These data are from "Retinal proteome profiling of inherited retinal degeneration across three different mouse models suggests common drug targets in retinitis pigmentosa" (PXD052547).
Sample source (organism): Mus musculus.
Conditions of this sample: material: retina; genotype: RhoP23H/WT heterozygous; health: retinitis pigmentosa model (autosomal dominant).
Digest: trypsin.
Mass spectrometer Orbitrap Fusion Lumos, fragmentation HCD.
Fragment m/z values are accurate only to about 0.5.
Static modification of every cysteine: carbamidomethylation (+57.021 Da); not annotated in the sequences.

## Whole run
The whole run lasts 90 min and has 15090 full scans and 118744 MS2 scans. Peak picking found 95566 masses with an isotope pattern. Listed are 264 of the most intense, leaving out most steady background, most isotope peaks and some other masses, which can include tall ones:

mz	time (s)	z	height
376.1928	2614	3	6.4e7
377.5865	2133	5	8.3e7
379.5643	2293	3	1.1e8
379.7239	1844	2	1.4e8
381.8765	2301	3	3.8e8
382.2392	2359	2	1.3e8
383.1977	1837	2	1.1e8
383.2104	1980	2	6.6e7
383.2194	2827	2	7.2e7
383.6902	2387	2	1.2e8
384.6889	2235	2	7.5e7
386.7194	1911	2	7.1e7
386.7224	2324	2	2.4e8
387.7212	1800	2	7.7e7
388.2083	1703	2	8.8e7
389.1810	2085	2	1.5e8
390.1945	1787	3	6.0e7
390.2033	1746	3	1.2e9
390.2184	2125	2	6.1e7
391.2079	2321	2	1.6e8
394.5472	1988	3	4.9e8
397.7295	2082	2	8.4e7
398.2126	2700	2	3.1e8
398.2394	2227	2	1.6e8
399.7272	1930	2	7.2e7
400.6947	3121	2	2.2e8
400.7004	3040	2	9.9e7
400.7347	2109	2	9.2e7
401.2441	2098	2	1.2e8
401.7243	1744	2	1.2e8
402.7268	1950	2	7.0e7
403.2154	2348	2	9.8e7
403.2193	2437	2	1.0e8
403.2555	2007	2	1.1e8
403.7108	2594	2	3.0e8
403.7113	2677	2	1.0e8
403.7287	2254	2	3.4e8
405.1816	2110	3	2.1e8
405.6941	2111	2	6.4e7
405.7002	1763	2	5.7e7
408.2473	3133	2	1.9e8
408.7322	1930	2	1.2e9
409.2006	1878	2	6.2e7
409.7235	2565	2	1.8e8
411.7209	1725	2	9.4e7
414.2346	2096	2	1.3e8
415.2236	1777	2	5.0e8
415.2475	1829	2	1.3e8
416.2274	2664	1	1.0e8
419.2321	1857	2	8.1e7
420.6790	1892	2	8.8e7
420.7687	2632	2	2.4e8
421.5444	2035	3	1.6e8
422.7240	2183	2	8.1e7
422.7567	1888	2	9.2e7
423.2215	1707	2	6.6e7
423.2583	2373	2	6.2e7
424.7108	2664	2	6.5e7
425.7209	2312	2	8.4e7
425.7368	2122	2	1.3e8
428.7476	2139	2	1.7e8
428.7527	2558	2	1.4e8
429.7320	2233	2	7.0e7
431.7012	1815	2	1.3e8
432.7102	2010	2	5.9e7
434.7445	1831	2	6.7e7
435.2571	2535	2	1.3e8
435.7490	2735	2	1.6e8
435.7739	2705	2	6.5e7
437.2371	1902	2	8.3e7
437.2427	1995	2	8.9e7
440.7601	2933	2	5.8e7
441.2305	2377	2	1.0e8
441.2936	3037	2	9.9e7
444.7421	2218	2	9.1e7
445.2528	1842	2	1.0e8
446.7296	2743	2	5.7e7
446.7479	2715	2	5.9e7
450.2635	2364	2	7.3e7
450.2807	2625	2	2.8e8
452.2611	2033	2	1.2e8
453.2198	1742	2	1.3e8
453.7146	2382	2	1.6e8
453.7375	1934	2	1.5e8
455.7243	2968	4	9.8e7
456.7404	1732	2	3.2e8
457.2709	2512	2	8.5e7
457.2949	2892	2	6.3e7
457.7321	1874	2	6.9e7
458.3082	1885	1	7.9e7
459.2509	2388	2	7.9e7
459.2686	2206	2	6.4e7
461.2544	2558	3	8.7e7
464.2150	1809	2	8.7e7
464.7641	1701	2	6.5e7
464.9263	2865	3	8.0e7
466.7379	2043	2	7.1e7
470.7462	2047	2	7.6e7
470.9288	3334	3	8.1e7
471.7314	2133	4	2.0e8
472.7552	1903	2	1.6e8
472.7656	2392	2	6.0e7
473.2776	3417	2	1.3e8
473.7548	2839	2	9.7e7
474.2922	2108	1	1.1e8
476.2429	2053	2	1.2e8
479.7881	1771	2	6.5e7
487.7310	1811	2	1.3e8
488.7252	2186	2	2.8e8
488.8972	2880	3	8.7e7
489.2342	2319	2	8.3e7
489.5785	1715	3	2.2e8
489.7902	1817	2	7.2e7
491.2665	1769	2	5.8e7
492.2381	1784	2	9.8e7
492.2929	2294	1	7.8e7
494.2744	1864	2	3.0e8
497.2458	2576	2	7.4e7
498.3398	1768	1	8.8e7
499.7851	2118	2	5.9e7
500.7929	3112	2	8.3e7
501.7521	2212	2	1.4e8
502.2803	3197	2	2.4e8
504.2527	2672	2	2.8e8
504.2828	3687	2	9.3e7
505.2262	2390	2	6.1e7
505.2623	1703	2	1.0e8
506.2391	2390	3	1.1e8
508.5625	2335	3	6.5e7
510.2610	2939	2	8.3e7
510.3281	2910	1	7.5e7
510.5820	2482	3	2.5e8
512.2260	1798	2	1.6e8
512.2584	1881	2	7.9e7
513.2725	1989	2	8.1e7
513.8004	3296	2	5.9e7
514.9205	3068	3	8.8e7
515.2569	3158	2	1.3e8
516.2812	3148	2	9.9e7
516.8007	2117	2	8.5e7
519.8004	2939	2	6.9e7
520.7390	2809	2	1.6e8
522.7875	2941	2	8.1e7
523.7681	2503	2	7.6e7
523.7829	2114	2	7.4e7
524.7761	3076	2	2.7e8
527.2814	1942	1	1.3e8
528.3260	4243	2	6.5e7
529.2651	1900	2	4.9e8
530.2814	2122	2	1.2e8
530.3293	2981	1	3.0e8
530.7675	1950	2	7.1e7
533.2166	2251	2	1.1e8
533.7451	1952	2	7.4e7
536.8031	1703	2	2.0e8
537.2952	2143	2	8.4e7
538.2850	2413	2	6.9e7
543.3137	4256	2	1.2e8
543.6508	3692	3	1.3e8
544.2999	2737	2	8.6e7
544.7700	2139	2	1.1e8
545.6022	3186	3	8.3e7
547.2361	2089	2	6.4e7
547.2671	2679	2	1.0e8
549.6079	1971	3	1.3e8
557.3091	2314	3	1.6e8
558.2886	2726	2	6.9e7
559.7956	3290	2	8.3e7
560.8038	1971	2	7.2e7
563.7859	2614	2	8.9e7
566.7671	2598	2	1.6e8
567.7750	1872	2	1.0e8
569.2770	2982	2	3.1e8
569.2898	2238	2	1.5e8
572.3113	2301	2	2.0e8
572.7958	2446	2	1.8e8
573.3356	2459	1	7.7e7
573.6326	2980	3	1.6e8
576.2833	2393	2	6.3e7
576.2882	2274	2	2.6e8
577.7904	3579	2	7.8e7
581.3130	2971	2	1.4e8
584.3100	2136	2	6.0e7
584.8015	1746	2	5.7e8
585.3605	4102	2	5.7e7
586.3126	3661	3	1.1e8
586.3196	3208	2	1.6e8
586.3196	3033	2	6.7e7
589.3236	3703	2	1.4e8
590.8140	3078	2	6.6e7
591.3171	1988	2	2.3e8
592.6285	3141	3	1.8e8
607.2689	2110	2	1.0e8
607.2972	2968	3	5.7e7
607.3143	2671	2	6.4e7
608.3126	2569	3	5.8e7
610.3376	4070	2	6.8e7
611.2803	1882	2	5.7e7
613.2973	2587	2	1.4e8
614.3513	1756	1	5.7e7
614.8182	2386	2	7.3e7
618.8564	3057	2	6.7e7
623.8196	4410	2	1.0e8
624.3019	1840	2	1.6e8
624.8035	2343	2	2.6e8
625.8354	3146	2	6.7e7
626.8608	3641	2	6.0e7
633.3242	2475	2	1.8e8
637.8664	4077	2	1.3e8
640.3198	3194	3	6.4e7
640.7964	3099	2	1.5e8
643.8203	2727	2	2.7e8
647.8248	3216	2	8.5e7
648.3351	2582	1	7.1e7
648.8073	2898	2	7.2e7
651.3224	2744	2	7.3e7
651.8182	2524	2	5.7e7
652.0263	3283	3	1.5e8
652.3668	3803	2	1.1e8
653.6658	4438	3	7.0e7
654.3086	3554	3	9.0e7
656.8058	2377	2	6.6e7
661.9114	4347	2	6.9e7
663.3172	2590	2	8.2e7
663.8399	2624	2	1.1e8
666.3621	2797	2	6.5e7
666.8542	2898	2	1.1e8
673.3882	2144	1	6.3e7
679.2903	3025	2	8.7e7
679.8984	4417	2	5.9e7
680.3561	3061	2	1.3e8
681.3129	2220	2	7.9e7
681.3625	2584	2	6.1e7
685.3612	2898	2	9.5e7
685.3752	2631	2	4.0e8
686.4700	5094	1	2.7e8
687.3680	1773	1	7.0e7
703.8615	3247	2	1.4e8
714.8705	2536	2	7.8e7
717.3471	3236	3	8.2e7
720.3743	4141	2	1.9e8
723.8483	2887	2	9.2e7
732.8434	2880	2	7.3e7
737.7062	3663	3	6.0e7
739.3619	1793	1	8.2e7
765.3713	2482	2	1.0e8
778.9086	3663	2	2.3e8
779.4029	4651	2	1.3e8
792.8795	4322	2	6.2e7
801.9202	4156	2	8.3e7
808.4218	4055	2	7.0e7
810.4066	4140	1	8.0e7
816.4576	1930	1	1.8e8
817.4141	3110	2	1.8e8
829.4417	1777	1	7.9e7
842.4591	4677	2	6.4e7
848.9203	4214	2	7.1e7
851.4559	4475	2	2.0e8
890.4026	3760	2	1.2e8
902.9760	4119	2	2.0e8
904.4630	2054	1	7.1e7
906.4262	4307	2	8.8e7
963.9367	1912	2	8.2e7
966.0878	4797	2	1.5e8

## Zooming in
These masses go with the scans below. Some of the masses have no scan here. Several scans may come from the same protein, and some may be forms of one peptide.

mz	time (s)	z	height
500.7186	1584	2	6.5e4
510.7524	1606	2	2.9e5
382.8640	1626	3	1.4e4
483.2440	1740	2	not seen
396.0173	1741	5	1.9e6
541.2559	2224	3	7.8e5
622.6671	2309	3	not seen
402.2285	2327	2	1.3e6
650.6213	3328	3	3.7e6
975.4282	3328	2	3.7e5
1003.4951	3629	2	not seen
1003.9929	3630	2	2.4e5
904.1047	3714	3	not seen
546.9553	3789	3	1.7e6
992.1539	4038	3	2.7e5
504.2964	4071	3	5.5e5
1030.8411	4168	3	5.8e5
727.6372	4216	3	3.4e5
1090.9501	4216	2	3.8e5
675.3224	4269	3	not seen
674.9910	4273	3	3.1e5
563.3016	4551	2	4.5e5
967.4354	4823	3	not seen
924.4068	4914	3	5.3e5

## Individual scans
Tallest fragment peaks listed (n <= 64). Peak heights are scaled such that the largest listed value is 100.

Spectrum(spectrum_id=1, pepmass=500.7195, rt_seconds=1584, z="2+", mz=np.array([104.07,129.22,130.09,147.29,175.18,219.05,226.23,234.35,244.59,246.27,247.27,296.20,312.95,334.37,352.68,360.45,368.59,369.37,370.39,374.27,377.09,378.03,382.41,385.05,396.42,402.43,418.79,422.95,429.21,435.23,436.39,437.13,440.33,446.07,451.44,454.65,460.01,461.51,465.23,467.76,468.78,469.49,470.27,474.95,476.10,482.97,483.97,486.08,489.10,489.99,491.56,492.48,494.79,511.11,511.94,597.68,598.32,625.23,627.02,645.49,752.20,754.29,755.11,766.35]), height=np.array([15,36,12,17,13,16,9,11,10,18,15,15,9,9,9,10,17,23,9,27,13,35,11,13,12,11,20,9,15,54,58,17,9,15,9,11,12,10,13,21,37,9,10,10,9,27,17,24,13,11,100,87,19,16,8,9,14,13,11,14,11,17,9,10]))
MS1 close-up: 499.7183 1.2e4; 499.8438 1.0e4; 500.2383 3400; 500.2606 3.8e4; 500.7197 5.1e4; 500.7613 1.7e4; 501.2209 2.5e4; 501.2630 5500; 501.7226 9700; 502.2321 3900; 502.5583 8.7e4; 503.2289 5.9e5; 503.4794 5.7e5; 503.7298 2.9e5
Peaks accounted for:
| m/z | ion |
|---|---|
| 175.18 | y1+ +R |
| 246.27 | y2+ +A |
| 374.27 | y3+ +Q |
| 511.11 | y4+ +H |
| 625.23 | y5+ +N |
| 754.29 | y6+ +E |
| 435.23 | y7++ +D |
| 219.05 | a2+ |
| 378.03 | y6++ or b6++ |
| 491.56 | parent-H2O++ |
| 755.11 | y6+ isotope |
Candidates:
  MDENHQAR, 99%

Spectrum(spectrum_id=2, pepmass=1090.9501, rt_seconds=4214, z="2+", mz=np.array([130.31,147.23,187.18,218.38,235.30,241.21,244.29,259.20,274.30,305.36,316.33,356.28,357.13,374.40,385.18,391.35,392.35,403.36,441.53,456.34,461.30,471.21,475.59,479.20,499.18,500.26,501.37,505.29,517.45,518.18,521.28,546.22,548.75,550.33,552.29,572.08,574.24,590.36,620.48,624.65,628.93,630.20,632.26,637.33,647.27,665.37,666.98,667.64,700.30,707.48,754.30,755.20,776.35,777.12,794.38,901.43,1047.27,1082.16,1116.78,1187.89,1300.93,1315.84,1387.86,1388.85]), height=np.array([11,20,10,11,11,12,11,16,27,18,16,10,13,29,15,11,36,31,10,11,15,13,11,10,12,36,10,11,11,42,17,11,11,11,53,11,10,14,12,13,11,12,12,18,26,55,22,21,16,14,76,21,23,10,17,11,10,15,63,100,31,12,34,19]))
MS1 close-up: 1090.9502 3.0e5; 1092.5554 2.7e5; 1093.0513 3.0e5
Peaks accounted for:
| m/z | ion |
|---|---|
| 147.23 | y1+ +K |
| 218.38 | y2+ +A |
| 305.36 | y3+ +S |
| 392.35 | y4+ +S |
| 552.29 | y5+ +C |
| 667.64 | y6+ +D |
| 754.30 | y7+ +S |
| 901.43 | y8+ +F |
| 1116.78 | y10+ +SQ |
| 1187.89 | y11+ +A |
| 1300.93 | y12+ +L |
| 1387.86 | y13+ +S |
| 274.30 | b3+ +SGE |
| 403.36 | b4+ +E |
| 518.18 | b5+ +D |
| 665.37 | b6+ +F |
| 794.38 | b7+ +E |
| 130.31 | y1-NH3+ |
| 374.40 | y4-H2O+ |
| 385.18 | b4-H2O+ |
| 500.26 | b5-H2O+ |
| 647.27 | b6-H2O+ |
| 776.35 | b7-H2O+ |
| 637.33 | a6+ |
| 1082.16 | parent-H2O++ |
| 501.37 | b5-H2O+ isotope |
| 755.20 | y7+ isotope |
| 1388.85 | y13+ isotope |
Candidates:
  SGEEDFESLASQFSDCSSAK, 99%

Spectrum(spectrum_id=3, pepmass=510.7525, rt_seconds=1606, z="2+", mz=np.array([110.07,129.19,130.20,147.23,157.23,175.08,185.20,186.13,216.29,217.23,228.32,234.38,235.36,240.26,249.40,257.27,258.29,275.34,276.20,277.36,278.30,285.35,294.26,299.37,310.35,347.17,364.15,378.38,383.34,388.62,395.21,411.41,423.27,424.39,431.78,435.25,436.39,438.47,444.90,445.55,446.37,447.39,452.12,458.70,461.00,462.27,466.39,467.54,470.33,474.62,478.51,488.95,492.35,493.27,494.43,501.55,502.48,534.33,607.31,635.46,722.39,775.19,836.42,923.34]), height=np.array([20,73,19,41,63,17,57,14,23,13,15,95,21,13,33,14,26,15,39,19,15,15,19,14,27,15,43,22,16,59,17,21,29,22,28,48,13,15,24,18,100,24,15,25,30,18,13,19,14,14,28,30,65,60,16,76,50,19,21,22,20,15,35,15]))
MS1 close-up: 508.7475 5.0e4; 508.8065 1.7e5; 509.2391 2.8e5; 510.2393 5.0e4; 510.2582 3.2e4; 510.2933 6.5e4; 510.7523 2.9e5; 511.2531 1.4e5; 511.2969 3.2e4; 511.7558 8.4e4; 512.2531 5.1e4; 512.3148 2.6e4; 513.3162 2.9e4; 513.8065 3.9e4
Peaks accounted for:
| m/z | ion |
|---|---|
| 147.23 | y1+ +K |
| 234.38 | y2+ +S |
| 378.38 | y4+ +GS |
| 435.25 | y5+ +G |
| 534.33 | y6+ +V |
| 635.46 | y7+ +T |
| 722.39 | y8+ +S |
| 836.42 | y10+ +GG |
| 923.34 | y11+ +S |
| 462.27 | y11++ |
| 185.20 | b2+ +PS |
| 299.37 | b4+ +GG |
| 129.19 | y1-H2O+ |
| 216.29 | y2-H2O+ |
| 157.23 | a2+ |
| 501.55 | parent-H2O++ |
| 436.39 | y5+ isotope |
Candidates:
  PSGGSTVGGSSK, 99%

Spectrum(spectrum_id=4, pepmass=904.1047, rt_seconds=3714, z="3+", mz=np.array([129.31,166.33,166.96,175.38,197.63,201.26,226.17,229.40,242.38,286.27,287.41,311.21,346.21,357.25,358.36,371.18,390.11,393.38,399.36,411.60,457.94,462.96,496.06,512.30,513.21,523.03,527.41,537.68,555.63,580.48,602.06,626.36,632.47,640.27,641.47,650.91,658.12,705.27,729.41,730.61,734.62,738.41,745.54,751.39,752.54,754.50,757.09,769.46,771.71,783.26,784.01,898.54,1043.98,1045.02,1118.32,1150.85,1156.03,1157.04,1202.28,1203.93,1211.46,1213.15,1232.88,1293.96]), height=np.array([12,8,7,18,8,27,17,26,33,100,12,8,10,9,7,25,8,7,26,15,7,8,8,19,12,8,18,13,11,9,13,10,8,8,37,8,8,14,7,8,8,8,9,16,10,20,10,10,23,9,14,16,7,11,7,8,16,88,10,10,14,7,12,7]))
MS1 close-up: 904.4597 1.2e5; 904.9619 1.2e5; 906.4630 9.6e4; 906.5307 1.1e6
Peaks accounted for:
| m/z | ion |
|---|---|
| 175.38 | y1+ +R |
| 411.60 | y3+ +HV |
| 512.30 | y4+ +T |
| 641.47 | y5+ +E |
| 754.50 | y6+ +L |
| 457.94 | y7++ +C |
| 1043.98 | y17++ |
| 1157.04 | y19++ +PK |
| 1213.15 | y20++ +I |
| 229.40 | b2+ +DL |
| 286.27 | b3+ +G |
| 399.36 | b4+ +I |
| 393.38 | y3-H2O+ |
| 745.54 | b14-H2O++ |
| 201.26 | a2+ |
| 1232.88 | y21-H2O++ or b12-NH3+ |
| 898.54 | parent-H2O+++ |
Candidates:
  DLGIPKPFGPQVEEECCLETHVR, 99%

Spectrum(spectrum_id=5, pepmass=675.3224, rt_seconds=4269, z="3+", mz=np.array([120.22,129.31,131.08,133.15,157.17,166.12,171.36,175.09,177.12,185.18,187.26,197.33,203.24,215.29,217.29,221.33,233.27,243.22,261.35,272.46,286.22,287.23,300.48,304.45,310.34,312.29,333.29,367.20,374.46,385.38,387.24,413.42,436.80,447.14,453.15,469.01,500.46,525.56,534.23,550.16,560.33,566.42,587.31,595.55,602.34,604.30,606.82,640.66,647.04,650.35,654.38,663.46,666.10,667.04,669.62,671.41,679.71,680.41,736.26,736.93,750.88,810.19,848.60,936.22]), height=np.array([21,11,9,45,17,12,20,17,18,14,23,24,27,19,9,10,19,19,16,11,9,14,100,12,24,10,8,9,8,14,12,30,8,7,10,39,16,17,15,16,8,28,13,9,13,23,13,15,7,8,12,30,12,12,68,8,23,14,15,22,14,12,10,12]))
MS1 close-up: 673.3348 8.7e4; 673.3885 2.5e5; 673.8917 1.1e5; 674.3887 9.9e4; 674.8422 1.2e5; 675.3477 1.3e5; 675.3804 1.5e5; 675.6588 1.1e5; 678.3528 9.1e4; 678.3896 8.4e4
Peaks accounted for:
| m/z | ion |
|---|---|
| 333.29 | y2+ +WK |
| 447.14 | y3+ +N |
| 550.16 | y9++ |
| 606.82 | y10++ +L |
| 680.41 | y11++ +F |
| 736.93 | y12++ +L |
| 663.46 | b12++ |
| 671.41 | y11-H2O++ |
| 387.24 | b4-H2O+ |
| 534.23 | b5-H2O+ |
| 175.09 | a2+ |
| 203.24 | b2+ or b4++ |
| 669.62 | parent-H2O+++ |
| 120.22 | immonium F |
Candidates:
  SDTTFLFLVGQ[Deamidated]DDHNWK, 45%
  SDTTFLFLVGQDDHNWK as its M+1 isotope, 35%
  SDTTFLFLVGQDDHN[Deamidated]WK, 10%

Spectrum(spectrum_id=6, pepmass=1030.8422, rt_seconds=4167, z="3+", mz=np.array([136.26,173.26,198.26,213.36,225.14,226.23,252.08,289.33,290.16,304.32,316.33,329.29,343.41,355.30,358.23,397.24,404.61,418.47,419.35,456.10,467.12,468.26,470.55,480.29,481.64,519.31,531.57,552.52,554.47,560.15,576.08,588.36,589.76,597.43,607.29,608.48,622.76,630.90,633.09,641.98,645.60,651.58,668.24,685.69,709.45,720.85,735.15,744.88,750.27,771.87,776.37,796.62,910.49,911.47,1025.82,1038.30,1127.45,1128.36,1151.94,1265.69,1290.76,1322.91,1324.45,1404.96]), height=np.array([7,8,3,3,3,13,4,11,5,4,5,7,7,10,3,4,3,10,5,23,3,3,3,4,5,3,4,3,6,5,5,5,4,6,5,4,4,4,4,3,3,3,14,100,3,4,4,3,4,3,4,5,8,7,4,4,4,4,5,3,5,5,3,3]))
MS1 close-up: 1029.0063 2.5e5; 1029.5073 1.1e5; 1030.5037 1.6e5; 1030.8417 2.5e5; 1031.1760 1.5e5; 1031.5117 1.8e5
Peaks accounted for:
| m/z | ion |
|---|---|
| 289.33 | y3+ +GGR |
| 418.47 | y4+ +E |
| 531.57 | y5+ +L |
| 588.36 | y6+ +G |
| 685.69 | y7+ +P |
| 910.49 | y9+ +PQ |
| 1025.82 | y10+ +D |
| 1404.96 | y13+ +DYT |
| 329.29 | b3+ +KAE |
| 554.47 | b5+ +PQ |
| 796.62 | b7+ +EL |
| 576.08 | b10++ +LQL |
| 1265.69 | b11+ +D |
| 1322.91 | b12+ +G |
| 136.26 | immonium Y |
Candidates:
  KAEPQELLQLDGYTVDYTDPQPGLEGGR as its M+1 isotope, 80%
  KAEPQELLQLDGYTVDYTDPQ[Deamidated]PGLEGGR, 5%

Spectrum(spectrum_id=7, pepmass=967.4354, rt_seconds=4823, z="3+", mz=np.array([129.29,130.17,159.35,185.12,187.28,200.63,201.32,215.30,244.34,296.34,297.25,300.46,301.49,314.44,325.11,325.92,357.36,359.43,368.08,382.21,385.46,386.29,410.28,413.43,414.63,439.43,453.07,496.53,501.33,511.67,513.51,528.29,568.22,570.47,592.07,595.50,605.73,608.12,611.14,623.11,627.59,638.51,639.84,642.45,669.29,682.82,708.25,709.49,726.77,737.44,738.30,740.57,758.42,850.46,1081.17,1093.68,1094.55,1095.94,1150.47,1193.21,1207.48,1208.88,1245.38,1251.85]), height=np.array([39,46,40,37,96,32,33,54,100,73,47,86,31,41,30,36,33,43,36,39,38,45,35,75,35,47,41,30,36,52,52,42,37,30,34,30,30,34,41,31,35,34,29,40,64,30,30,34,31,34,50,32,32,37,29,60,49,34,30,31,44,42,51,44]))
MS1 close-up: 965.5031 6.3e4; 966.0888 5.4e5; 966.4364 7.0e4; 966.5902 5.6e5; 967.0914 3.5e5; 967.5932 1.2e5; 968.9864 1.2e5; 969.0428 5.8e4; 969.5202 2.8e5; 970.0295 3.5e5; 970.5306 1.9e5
Peaks accounted for:
| m/z | ion |
|---|---|
| 513.51 | y4+ |
| 627.59 | y6+ +GG |
| 740.57 | y7+ +I |
| 1093.68 | y10+ +HES |
| 1208.88 | y11+ +D |
| 129.29 | b2+ +AG |
| 1081.17 | b20++ |
| 570.47 | y5+ or b6+ |
| 1094.55 | y10+ isotope |
Candidates:
  AGSPEQEPEEEAVPELDHESIGGHEAR[Deamidated], 35%

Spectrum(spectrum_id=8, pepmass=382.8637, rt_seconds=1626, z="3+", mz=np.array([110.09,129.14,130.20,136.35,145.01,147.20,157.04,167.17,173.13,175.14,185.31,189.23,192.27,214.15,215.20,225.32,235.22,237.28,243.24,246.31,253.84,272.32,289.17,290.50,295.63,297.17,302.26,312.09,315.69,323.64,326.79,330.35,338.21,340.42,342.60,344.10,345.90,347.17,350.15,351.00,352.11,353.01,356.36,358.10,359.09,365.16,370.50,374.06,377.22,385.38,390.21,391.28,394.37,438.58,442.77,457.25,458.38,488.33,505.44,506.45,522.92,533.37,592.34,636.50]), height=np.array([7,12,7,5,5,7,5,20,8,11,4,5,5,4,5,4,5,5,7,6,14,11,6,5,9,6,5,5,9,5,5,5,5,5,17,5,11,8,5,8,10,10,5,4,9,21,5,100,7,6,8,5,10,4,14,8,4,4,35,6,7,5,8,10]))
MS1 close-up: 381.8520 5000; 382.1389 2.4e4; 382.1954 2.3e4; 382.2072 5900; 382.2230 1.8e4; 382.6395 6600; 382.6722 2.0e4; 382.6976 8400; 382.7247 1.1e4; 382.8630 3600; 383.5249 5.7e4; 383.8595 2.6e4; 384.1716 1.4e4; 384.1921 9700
Peaks accounted for:
| m/z | ion |
|---|---|
| 175.14 | y1+ +R |
| 246.31 | y2+ +A |
| 457.25 | y5+ +GGP |
| 272.32 | b2+ +RD |
| 345.90 | b6++ |
| 374.06 | b7++ +G |
| 352.11 | b3-NH3+ |
| 365.16 | b7-H2O++ |
| 129.14 | a1+ |
| 110.09 | immonium H |
Candidates:
  RDPSPHGGPAR, 50%
  PRDRDEMVK as its M+1 isotope, 25%

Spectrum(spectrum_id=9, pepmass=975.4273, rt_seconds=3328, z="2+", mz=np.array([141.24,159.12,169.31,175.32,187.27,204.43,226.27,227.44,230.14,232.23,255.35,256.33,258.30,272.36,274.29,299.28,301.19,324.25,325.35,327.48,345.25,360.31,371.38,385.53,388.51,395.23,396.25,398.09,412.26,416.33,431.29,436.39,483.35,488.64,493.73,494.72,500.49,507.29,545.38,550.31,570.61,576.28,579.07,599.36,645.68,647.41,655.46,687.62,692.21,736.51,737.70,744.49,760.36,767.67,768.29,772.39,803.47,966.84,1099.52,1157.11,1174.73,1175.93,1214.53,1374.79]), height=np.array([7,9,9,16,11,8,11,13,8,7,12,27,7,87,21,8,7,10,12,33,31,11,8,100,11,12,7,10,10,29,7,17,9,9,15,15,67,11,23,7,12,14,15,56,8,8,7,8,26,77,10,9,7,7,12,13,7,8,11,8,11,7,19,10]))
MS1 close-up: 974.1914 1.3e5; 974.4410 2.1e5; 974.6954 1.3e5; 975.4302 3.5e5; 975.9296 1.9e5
Peaks accounted for:
| m/z | ion |
|---|---|
| 175.32 | y1+ +R |
| 272.36 | y2+ +P |
| 385.53 | y3+ +I |
| 500.49 | y4+ +D |
| 599.36 | y5+ +V |
| 1099.52 | y9+ |
| 550.31 | y9++ |
| 1374.79 | y11+ +CD |
| 768.29 | y12++ +C |
| 803.47 | y13++ +A |
| 187.27 | b2+ +AD |
| 274.29 | b3+ +S |
| 345.25 | b4+ +A |
| 416.33 | b5+ +A |
| 576.28 | b6+ +C |
| 1214.53 | b11+ |
| 255.35 | y2-NH3+ |
| 483.35 | y4-NH3+ |
| 169.31 | b2-H2O+ |
| 256.33 | b3-H2O+ |
| 327.48 | b4-H2O+ |
| 159.12 | a2+ |
| 736.51 | y6+ or b7+ |
| 966.84 | parent-H2O++ |
Candidates:
  ADSAACCDYSLHVDIPR, 99%

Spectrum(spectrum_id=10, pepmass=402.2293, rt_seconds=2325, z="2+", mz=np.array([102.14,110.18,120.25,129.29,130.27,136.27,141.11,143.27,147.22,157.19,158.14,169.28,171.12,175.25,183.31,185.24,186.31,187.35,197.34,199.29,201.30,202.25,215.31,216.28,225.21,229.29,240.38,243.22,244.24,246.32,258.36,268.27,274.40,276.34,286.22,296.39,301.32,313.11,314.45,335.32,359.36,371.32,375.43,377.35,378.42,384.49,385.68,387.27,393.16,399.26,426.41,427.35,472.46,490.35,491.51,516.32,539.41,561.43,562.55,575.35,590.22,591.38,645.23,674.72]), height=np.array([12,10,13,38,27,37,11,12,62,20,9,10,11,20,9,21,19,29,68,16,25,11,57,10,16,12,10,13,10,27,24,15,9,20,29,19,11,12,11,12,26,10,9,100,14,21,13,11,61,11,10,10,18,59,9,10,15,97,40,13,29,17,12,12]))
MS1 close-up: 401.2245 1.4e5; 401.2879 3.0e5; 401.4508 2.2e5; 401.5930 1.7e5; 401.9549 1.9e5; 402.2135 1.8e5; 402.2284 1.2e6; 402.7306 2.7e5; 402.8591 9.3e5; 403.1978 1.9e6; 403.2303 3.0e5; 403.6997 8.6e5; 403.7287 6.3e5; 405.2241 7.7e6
Peaks accounted for:
| m/z | ion |
|---|---|
| 147.22 | y1+ +K |
| 276.34 | y2+ +E |
| 377.35 | y3+ +T |
| 490.35 | y4+ +L |
| 561.43 | y5+ +A |
| 243.22 | b2+ +EL |
| 427.35 | b4+ +AL |
| 129.29 | y1-H2O+ |
| 225.21 | b2-H2O+ |
| 102.14 | a1+ |
| 215.31 | a2+ |
| 286.22 | a3+ |
| 393.16 | parent-H2O++ |
| 378.42 | y3+ isotope |
| 491.51 | y4+ isotope |
| 562.55 | y5+ isotope |
Candidates:
  ELALTEK, 98%

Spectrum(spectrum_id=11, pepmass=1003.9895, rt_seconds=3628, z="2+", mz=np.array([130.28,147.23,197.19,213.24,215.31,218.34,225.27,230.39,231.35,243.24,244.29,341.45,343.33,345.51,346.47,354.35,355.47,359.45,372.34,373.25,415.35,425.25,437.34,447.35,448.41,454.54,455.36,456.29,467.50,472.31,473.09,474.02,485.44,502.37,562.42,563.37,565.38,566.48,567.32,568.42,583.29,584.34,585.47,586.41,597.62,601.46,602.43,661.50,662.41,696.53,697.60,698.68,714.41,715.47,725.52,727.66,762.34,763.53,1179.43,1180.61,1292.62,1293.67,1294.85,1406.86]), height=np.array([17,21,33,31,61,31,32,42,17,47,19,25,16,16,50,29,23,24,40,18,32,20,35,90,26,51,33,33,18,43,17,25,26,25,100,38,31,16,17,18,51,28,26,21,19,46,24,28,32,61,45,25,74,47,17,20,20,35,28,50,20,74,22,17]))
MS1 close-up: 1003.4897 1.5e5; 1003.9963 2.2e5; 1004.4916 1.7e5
Peaks accounted for:
| m/z | ion |
|---|---|
| 147.23 | y1+ +K |
| 218.34 | y2+ +A |
| 346.47 | y4+ +GA |
| 447.35 | y5+ +T |
| 562.42 | y6+ +D |
| 661.50 | y7+ +V |
| 1180.61 | y11+ |
| 1293.67 | y12+ +L |
| 1406.86 | y13+ +L |
| 243.24 | b2+ +EL |
| 372.34 | b3+ +E |
| 601.46 | b5+ +TQ |
| 714.41 | b6+ +L |
| 130.28 | y1-NH3+ |
| 225.27 | b2-H2O+ |
| 354.35 | b3-H2O+ |
| 583.29 | b5-H2O+ |
| 696.53 | b6-H2O+ |
| 215.31 | a2+ |
| 448.41 | y5+ isotope |
| 563.37 | y6+ isotope |
| 602.43 | b5+ isotope |
| 1294.85 | y12+ isotope |
Candidates:
  ELETQLLEQ[Deamidated]CTVDTGAAK, 50%
  ELETQLLEQCTVDTGAAK as its M+1 isotope, 45%

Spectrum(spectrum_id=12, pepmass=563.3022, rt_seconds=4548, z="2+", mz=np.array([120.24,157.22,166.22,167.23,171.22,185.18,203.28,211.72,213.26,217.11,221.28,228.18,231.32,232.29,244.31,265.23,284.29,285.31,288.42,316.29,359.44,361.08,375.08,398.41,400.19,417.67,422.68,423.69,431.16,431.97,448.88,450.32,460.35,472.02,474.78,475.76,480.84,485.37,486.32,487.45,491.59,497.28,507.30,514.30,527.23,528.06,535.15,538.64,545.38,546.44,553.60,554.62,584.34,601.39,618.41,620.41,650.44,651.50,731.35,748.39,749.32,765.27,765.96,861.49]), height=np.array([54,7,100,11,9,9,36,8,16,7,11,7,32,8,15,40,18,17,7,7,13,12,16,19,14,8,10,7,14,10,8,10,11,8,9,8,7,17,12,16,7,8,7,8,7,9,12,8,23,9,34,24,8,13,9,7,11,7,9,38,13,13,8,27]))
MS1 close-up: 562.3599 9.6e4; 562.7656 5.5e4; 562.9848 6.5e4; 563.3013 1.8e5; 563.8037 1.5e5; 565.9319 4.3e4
Peaks accounted for:
| m/z | ion |
|---|---|
| 166.22 | y1+ +F |
| 265.23 | y2+ +V |
| 244.31 | b2+ +DK |
| 400.19 | b4+ +GV |
| 514.30 | b5+ +N |
| 601.39 | b6+ +S |
| 748.39 | b7+ +F |
| 861.49 | b8+ +L |
| 480.84 | b9++ +V |
| 507.30 | y4-H2O+ |
| 497.28 | b5-NH3+ |
| 584.34 | b6-NH3+ |
| 731.35 | b7-NH3+ |
| 120.24 | immonium F |
| 749.32 | b7+ isotope |
Candidates:
  DKGVNSFLVF, 99%

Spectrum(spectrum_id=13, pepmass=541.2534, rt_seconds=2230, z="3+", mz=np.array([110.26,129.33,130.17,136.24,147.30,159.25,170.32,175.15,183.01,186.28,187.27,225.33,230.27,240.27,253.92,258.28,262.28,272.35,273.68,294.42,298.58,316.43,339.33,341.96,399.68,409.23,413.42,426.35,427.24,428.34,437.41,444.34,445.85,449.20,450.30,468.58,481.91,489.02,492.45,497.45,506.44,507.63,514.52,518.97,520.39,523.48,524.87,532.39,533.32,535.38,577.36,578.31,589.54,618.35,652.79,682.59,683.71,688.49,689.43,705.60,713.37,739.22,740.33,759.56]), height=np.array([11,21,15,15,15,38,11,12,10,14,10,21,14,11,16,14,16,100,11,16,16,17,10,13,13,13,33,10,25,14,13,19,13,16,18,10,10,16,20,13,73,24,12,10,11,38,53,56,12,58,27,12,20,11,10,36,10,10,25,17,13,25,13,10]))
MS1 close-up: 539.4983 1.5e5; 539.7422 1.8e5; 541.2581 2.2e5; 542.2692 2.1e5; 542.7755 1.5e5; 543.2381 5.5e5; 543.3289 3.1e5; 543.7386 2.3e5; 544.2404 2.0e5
Peaks accounted for:
| m/z | ion |
|---|---|
| 272.35 | y2+ +PR |
| 506.44 | y4+ +PH |
| 577.36 | y5+ +A |
| 705.60 | y6+ +Q |
| 445.85 | y8++ +GQ |
| 524.87 | y10++ +SA |
| 589.54 | y11++ +E |
| 682.59 | y12++ +W |
| 258.28 | b2+ +QE |
| 444.34 | b3+ +W |
| 688.49 | y6-NH3+ |
| 240.27 | b2-H2O+ |
| 426.35 | b3-H2O+ |
| 427.24 | b3-NH3+ |
| 230.27 | a2+ |
| 535.38 | parent-H2O+++ |
| 110.26 | immonium H |
| 159.25 | immonium W |
| 507.63 | y4+ isotope |
| 578.31 | y5+ isotope |
Candidates:
  QEWESAGQQAPHPR as its M+1 isotope, 80%
  QEWESAGQ[Deamidated]QAPHPR, 5%

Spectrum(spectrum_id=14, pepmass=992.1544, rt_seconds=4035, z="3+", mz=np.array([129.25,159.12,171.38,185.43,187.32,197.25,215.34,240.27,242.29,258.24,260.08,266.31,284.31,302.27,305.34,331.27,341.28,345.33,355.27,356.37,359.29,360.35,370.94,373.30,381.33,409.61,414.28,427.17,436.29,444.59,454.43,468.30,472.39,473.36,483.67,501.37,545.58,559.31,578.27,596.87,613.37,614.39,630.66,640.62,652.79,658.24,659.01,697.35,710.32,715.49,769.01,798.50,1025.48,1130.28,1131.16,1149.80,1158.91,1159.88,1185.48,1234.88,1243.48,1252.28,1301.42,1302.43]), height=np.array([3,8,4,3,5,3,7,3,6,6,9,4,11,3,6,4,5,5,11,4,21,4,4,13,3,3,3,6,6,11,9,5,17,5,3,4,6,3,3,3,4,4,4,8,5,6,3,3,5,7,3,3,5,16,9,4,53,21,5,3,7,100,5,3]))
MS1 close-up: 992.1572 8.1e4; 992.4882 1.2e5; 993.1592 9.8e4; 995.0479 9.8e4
Peaks accounted for:
| m/z | ion |
|---|---|
| 305.34 | y3+ +SAK |
| 468.30 | y4+ +Y |
| 1025.48 | y19++ |
| 1158.91 | y22++ +GPL |
| 1252.28 | y23++ +W |
| 215.34 | b2+ +IT |
| 302.27 | b3+ +S |
| 373.30 | b4+ +A |
| 472.39 | b5+ +V |
| 715.49 | b7+ +WG |
| 129.25 | y1-H2O+ |
| 197.25 | b2-H2O+ |
| 284.31 | b3-H2O+ |
| 355.27 | b4-H2O+ |
| 454.43 | b5-H2O+ |
| 769.01 | b15-H2O++ |
| 345.33 | a4+ |
| 159.12 | immonium W |
| 473.36 | b5+ isotope |
Candidates:
  ITSAVWGPLGECVIAGHESGELN[Deamidated]QYSAK, 35%
  ITSAVWGPLGECVIAGHESGELNQYSAK as its M+1 isotope, 30%
  ITSAVWGPLGECVIAGHESGELNQ[Deamidated]YSAK, 20%

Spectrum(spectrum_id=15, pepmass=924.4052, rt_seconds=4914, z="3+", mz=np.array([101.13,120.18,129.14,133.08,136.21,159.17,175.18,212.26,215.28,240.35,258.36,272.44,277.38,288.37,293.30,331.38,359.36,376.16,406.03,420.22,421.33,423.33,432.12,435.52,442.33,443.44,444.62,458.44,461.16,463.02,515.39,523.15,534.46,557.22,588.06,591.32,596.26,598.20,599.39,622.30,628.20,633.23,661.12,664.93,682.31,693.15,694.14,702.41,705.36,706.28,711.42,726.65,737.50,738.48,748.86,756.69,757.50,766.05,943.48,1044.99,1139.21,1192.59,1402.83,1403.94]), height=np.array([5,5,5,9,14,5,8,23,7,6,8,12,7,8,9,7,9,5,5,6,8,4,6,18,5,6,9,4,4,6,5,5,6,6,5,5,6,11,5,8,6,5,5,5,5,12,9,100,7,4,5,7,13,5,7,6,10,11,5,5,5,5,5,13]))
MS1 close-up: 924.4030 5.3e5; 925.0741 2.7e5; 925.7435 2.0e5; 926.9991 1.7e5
Peaks accounted for:
| m/z | ion |
|---|---|
| 175.18 | y1+ +R |
| 288.37 | y2+ +L |
| 435.52 | y3+ +F |
| 598.20 | y4+ +Y |
| 726.65 | y5+ +Q |
| 523.15 | y8++ +TGC |
| 1402.83 | y11+ +PNF |
| 766.05 | y12++ +Q |
| 215.28 | b2+ +VD |
| 359.36 | b4+ +SG |
| 705.36 | b6+ +CW |
| 693.15 | y11-H2O++ |
| 120.18 | immonium F |
| 136.21 | immonium Y |
| 159.17 | immonium W |
| 599.39 | y4+ isotope |
Candidates:
  VDSGCWMLYEQPNFTGCQYFLR, 99%

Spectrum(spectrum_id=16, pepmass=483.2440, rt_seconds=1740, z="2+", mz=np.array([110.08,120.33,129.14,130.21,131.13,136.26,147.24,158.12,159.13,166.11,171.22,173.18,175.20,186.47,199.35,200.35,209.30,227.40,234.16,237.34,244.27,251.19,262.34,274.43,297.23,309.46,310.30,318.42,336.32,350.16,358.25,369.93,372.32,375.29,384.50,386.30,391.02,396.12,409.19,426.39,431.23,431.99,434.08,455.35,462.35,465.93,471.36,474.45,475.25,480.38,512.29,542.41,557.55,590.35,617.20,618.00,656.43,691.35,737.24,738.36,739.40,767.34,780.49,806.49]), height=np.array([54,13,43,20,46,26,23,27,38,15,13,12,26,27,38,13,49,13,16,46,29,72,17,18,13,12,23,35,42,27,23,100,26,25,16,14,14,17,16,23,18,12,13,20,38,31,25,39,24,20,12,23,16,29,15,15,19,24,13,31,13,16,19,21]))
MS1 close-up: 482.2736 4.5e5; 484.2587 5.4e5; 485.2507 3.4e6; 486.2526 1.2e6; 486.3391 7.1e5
Peaks accounted for:
| m/z | ion |
|---|---|
| 147.24 | y1+ +K |
| 310.30 | y2+ +Y |
| 409.19 | y3+ +V |
| 480.38 | y4+ +A |
| 617.20 | y5+ +H |
| 780.49 | y6+ +Y |
| 426.39 | y7++ +A |
| 656.43 | b6+ |
| 129.14 | y1-H2O+ |
| 158.12 | a2+ |
| 474.45 | parent-H2O++ |
| 110.08 | immonium H |
| 136.26 | immonium Y |
Candidates:
  NAYHAVYK, 90%

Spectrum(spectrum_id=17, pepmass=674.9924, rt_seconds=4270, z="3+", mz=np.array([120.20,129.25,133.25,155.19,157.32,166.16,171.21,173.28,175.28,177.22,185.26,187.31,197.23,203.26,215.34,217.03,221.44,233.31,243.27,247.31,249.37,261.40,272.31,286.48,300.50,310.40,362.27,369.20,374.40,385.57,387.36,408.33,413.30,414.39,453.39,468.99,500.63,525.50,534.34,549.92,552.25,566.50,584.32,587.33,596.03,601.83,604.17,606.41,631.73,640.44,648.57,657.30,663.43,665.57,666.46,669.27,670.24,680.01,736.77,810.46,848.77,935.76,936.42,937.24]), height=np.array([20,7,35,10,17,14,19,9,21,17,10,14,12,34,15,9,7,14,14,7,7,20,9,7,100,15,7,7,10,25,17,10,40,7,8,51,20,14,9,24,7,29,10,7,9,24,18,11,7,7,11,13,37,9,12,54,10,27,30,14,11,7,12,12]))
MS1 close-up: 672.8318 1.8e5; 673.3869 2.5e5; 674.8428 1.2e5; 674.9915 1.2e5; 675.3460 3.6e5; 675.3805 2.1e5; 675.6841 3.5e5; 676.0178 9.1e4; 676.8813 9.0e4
Peaks accounted for:
| m/z | ion |
|---|---|
| 584.32 | y4+ |
| 500.63 | y8++ |
| 549.92 | y9++ +V |
| 606.41 | y10++ +L |
| 680.01 | y11++ +F |
| 736.77 | y12++ +L |
| 552.25 | b5+ |
| 203.26 | b2+ or b4++ |
| 669.27 | parent-H2O+++ |
| 120.20 | immonium F |
Candidates:
  SDTTFLFLVGQDDHNWK, 90%

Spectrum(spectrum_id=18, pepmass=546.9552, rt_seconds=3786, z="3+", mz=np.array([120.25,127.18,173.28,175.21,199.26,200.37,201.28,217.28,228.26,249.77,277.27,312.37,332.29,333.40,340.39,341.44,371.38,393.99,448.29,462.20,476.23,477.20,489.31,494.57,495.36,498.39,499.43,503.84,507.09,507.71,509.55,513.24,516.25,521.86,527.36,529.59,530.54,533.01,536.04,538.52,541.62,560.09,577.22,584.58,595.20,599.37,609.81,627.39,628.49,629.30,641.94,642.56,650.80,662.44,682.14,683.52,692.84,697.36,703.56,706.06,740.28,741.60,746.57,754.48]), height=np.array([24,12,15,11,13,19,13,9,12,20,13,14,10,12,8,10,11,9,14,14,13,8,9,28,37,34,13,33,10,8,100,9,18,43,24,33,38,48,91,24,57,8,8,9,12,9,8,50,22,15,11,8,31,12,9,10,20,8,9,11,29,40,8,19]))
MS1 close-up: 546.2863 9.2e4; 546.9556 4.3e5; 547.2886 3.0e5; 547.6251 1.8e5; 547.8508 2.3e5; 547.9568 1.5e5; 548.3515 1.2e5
Peaks accounted for:
| m/z | ion |
|---|---|
| 312.37 | y2+ +HR |
| 175.21 | y1+ or b2+ |
| 498.39 | y4+ or b5+ |
Candidates:
  SSLPLGSLNKGSADHR, 60%

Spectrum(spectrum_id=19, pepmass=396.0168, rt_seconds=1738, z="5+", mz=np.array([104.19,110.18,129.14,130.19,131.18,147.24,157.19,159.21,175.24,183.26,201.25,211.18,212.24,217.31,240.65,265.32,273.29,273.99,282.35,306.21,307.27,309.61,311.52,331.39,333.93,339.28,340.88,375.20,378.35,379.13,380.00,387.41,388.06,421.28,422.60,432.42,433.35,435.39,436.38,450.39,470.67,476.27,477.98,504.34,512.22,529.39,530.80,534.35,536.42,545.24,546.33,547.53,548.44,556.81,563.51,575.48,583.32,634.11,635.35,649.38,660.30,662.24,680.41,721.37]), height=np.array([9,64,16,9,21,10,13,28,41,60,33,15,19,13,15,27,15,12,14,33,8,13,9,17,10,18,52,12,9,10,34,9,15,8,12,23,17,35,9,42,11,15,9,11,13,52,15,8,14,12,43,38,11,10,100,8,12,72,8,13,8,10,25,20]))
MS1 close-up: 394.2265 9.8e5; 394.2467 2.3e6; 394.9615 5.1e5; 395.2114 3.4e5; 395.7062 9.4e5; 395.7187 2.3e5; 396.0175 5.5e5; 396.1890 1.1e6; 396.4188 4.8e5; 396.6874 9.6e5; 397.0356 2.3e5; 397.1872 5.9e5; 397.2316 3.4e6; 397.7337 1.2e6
Peaks accounted for:
| m/z | ion |
|---|---|
| 175.24 | y1+ +R |
| 375.20 | y3+ +TV |
| 432.42 | y4+ +G |
| 529.39 | y5+ +P |
| 476.27 | y9++ |
| 211.18 | b2+ +PI |
| 649.38 | b6+ |
| 477.98 | b9++ +HPA |
| 556.81 | b11++ +AS |
| 157.19 | y1-H2O+ |
| 183.26 | a2+ |
| 339.28 | a3+ |
| 504.34 | b5-NH3+ or b10-H2O++ |
| 110.18 | immonium H |
Candidates:
  PIRPGQHPAASPTHPGTVR, 90%

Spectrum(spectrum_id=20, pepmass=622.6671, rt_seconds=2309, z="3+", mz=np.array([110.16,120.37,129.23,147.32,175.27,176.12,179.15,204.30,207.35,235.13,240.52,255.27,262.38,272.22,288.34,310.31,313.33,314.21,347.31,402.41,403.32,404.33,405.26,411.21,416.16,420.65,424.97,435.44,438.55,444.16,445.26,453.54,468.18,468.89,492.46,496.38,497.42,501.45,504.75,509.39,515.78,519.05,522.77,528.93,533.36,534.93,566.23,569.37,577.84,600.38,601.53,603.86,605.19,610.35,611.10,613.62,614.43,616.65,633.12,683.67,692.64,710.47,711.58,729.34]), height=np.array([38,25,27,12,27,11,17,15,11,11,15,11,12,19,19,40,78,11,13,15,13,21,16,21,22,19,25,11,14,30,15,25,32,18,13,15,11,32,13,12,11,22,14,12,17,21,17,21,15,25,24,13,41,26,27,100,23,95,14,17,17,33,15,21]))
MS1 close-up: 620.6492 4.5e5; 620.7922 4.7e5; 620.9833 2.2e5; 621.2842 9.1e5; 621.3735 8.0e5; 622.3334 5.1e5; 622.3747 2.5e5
Peaks accounted for:
| m/z | ion |
|---|---|
| 175.27 | y1+ +R |
| 272.22 | y2+ +P |
| 501.45 | y4+ +TQ |
| 600.38 | y5+ +V |
| 729.34 | y6+ +E |
| 496.38 | b4+ |
| 710.47 | b6+ +LT |
| 468.18 | b8++ +HS |
| 129.23 | a1+ |
| 616.65 | parent-H2O+++ |
| 110.16 | immonium H |
| 711.58 | b6+ isotope |
Candidates:
  RPELLTHSTTEVTQPR as its M+1 isotope, 85%

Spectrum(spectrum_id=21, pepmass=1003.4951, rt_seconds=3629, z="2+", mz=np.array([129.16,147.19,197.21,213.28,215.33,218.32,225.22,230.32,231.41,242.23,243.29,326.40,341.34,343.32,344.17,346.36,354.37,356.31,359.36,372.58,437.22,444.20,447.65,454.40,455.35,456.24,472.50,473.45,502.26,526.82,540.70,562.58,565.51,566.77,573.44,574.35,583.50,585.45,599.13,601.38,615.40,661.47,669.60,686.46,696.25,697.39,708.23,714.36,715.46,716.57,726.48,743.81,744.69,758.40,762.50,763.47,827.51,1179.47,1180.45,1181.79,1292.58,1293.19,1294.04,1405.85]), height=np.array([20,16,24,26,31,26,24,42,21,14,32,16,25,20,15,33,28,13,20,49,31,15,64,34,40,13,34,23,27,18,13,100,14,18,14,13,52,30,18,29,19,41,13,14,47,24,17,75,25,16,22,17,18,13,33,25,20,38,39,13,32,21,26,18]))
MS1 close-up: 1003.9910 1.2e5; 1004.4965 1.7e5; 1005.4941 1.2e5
Peaks accounted for:
| m/z | ion |
|---|---|
| 147.19 | y1+ +K |
| 218.32 | y2+ +A |
| 346.36 | y4+ +GA |
| 447.65 | y5+ +T |
| 562.58 | y6+ +D |
| 661.47 | y7+ +V |
| 762.50 | y8+ +T |
| 1179.47 | y11+ +EQC |
| 1292.58 | y12+ +L |
| 1405.85 | y13+ +L |
| 243.29 | b2+ +EL |
| 372.58 | b3+ +E |
| 601.38 | b5+ +TQ |
| 714.36 | b6+ +L |
| 827.51 | b7+ +L |
| 129.16 | y1-H2O+ |
| 225.22 | b2-H2O+ |
| 354.37 | b3-H2O+ |
| 455.35 | b4-H2O+ |
| 583.50 | b5-H2O+ |
| 215.33 | a2+ |
| 573.44 | a5+ |
| 686.46 | a6+ |
| 456.24 | b4-H2O+ isotope |
| 715.46 | b6+ isotope |
Candidates:
  ELETQLLEQCTVDTGAAK, 99%

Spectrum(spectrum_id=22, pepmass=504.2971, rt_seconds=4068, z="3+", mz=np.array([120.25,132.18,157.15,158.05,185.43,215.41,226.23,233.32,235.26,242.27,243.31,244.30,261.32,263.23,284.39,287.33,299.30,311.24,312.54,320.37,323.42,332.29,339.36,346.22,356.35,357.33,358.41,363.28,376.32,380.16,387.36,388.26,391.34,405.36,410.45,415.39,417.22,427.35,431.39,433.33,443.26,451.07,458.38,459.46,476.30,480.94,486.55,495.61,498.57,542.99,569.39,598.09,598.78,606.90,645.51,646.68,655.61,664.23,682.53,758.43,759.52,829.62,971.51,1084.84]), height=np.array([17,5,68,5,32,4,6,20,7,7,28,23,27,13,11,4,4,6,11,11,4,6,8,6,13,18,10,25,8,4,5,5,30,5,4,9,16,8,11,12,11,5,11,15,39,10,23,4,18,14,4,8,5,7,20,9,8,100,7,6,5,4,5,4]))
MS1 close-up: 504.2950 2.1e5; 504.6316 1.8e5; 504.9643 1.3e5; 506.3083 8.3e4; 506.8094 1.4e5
Peaks accounted for:
| m/z | ion |
|---|---|
| 284.39 | y2+ +HK |
| 645.51 | y5+ +FTI |
| 323.42 | y5++ |
| 829.62 | y7+ +AL |
| 415.39 | y7++ |
| 451.07 | y8++ +A |
| 486.55 | y9++ +A |
| 1084.84 | y10+ +I |
| 542.99 | y10++ |
| 664.23 | y12++ +NQ |
| 443.26 | y12+++ |
| 480.94 | y13+++ +I |
| 185.43 | b2+ +AI |
| 299.30 | b3+ +N |
| 427.35 | b4+ +Q |
| 682.53 | b7+ +IAA |
| 598.09 | y11-H2O++ |
| 410.45 | b4-NH3+ |
| 157.15 | a2+ |
| 120.25 | immonium F |
| 646.68 | y5+ isotope |
Candidates:
  AINQIAAALFTIHK, 99%

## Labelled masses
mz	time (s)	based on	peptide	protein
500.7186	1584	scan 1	MDENHQAR	Padi2
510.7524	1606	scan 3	PSGGSTVGGSSK	Pin1
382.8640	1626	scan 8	RDPSPHGGPAR (uncertain)	Slc16a8, if the peptide is right
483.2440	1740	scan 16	NAYHAVYK	Nckap1
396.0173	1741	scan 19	PIRPGQHPAASPTHPGTVR	-
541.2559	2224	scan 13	QEWESAGQQAPHPR as its M+1 isotope (uncertain)	Dbnl
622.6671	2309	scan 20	RPELLTHSTTEVTQPR as its M+1 isotope	Gtf2i
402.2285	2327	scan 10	ELALTEK	Padi2
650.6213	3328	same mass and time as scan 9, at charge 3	ADSAACCDYSLHVDIPR	Dpysl4
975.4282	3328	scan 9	ADSAACCDYSLHVDIPR	Dpysl4
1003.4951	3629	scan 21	ELETQLLEQCTVDTGAAK	Actr10
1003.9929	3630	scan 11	ELETQLLEQ[Deamidated]CTVDTGAAK (uncertain)	Actr10
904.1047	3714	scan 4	DLGIPKPFGPQVEEECCLETHVR	Padi2
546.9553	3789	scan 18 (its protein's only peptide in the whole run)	SSLPLGSLNKGSADHR (uncertain)	Uncharacterized protein (Q3URX4), if the peptide is right (rests on one peptide)
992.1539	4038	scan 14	ITSAVWGPLGECVIAGHESGELN[Deamidated]QYSAK (only a guess)	Eif3i, if the peptide is right
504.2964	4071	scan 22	AINQIAAALFTIHK	Nckap1
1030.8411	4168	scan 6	KAEPQELLQLDGYTVDYTDPQPGLEGGR as its M+1 isotope (modification uncertain)	Cadps
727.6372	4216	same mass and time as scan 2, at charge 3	SGEEDFESLASQFSDCSSAK	Pin1
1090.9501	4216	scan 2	SGEEDFESLASQFSDCSSAK	Pin1
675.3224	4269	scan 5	SDTTFLFLVGQ[Deamidated]DDHNWK (modification uncertain)	Acot1 (or a close relative)
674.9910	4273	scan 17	SDTTFLFLVGQDDHNWK	Acot1 (or a close relative)
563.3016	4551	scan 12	DKGVNSFLVF	Dpysl4
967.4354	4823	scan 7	AGSPEQEPEEEAVPELDHESIGGHEAR[Deamidated] (only a guess)	Slc16a8, if the peptide is right
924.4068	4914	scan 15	VDSGCWMLYEQPNFTGCQYFLR	Crygd

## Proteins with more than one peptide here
- Scans 1, 4 and 10: 3 peptides of Protein-arginine deiminase type-2 (Padi2, Q08642). These scans cover residues 566-572, 583-590 and 605-627 of its 673 residues.
- Scans 2 and 3: 2 peptides of Peptidyl-prolyl cis-trans isomerase NIMA-interacting 1 (Pin1, Q9QUR7). These scans cover residues 37-48 and 100-119 of its 165 residues.
- Scans 9 and 12: 2 peptides of Dihydropyrimidinase-related protein 4 (Dpysl4, O35098). These scans cover residues 127-143 and 158-167 of its 572 residues.
- Scans 16 and 22: 2 peptides of Nck-associated protein 1 (Nckap1, P28660). These scans cover residues 1035-1048 and 1114-1121 of its 1128 residues.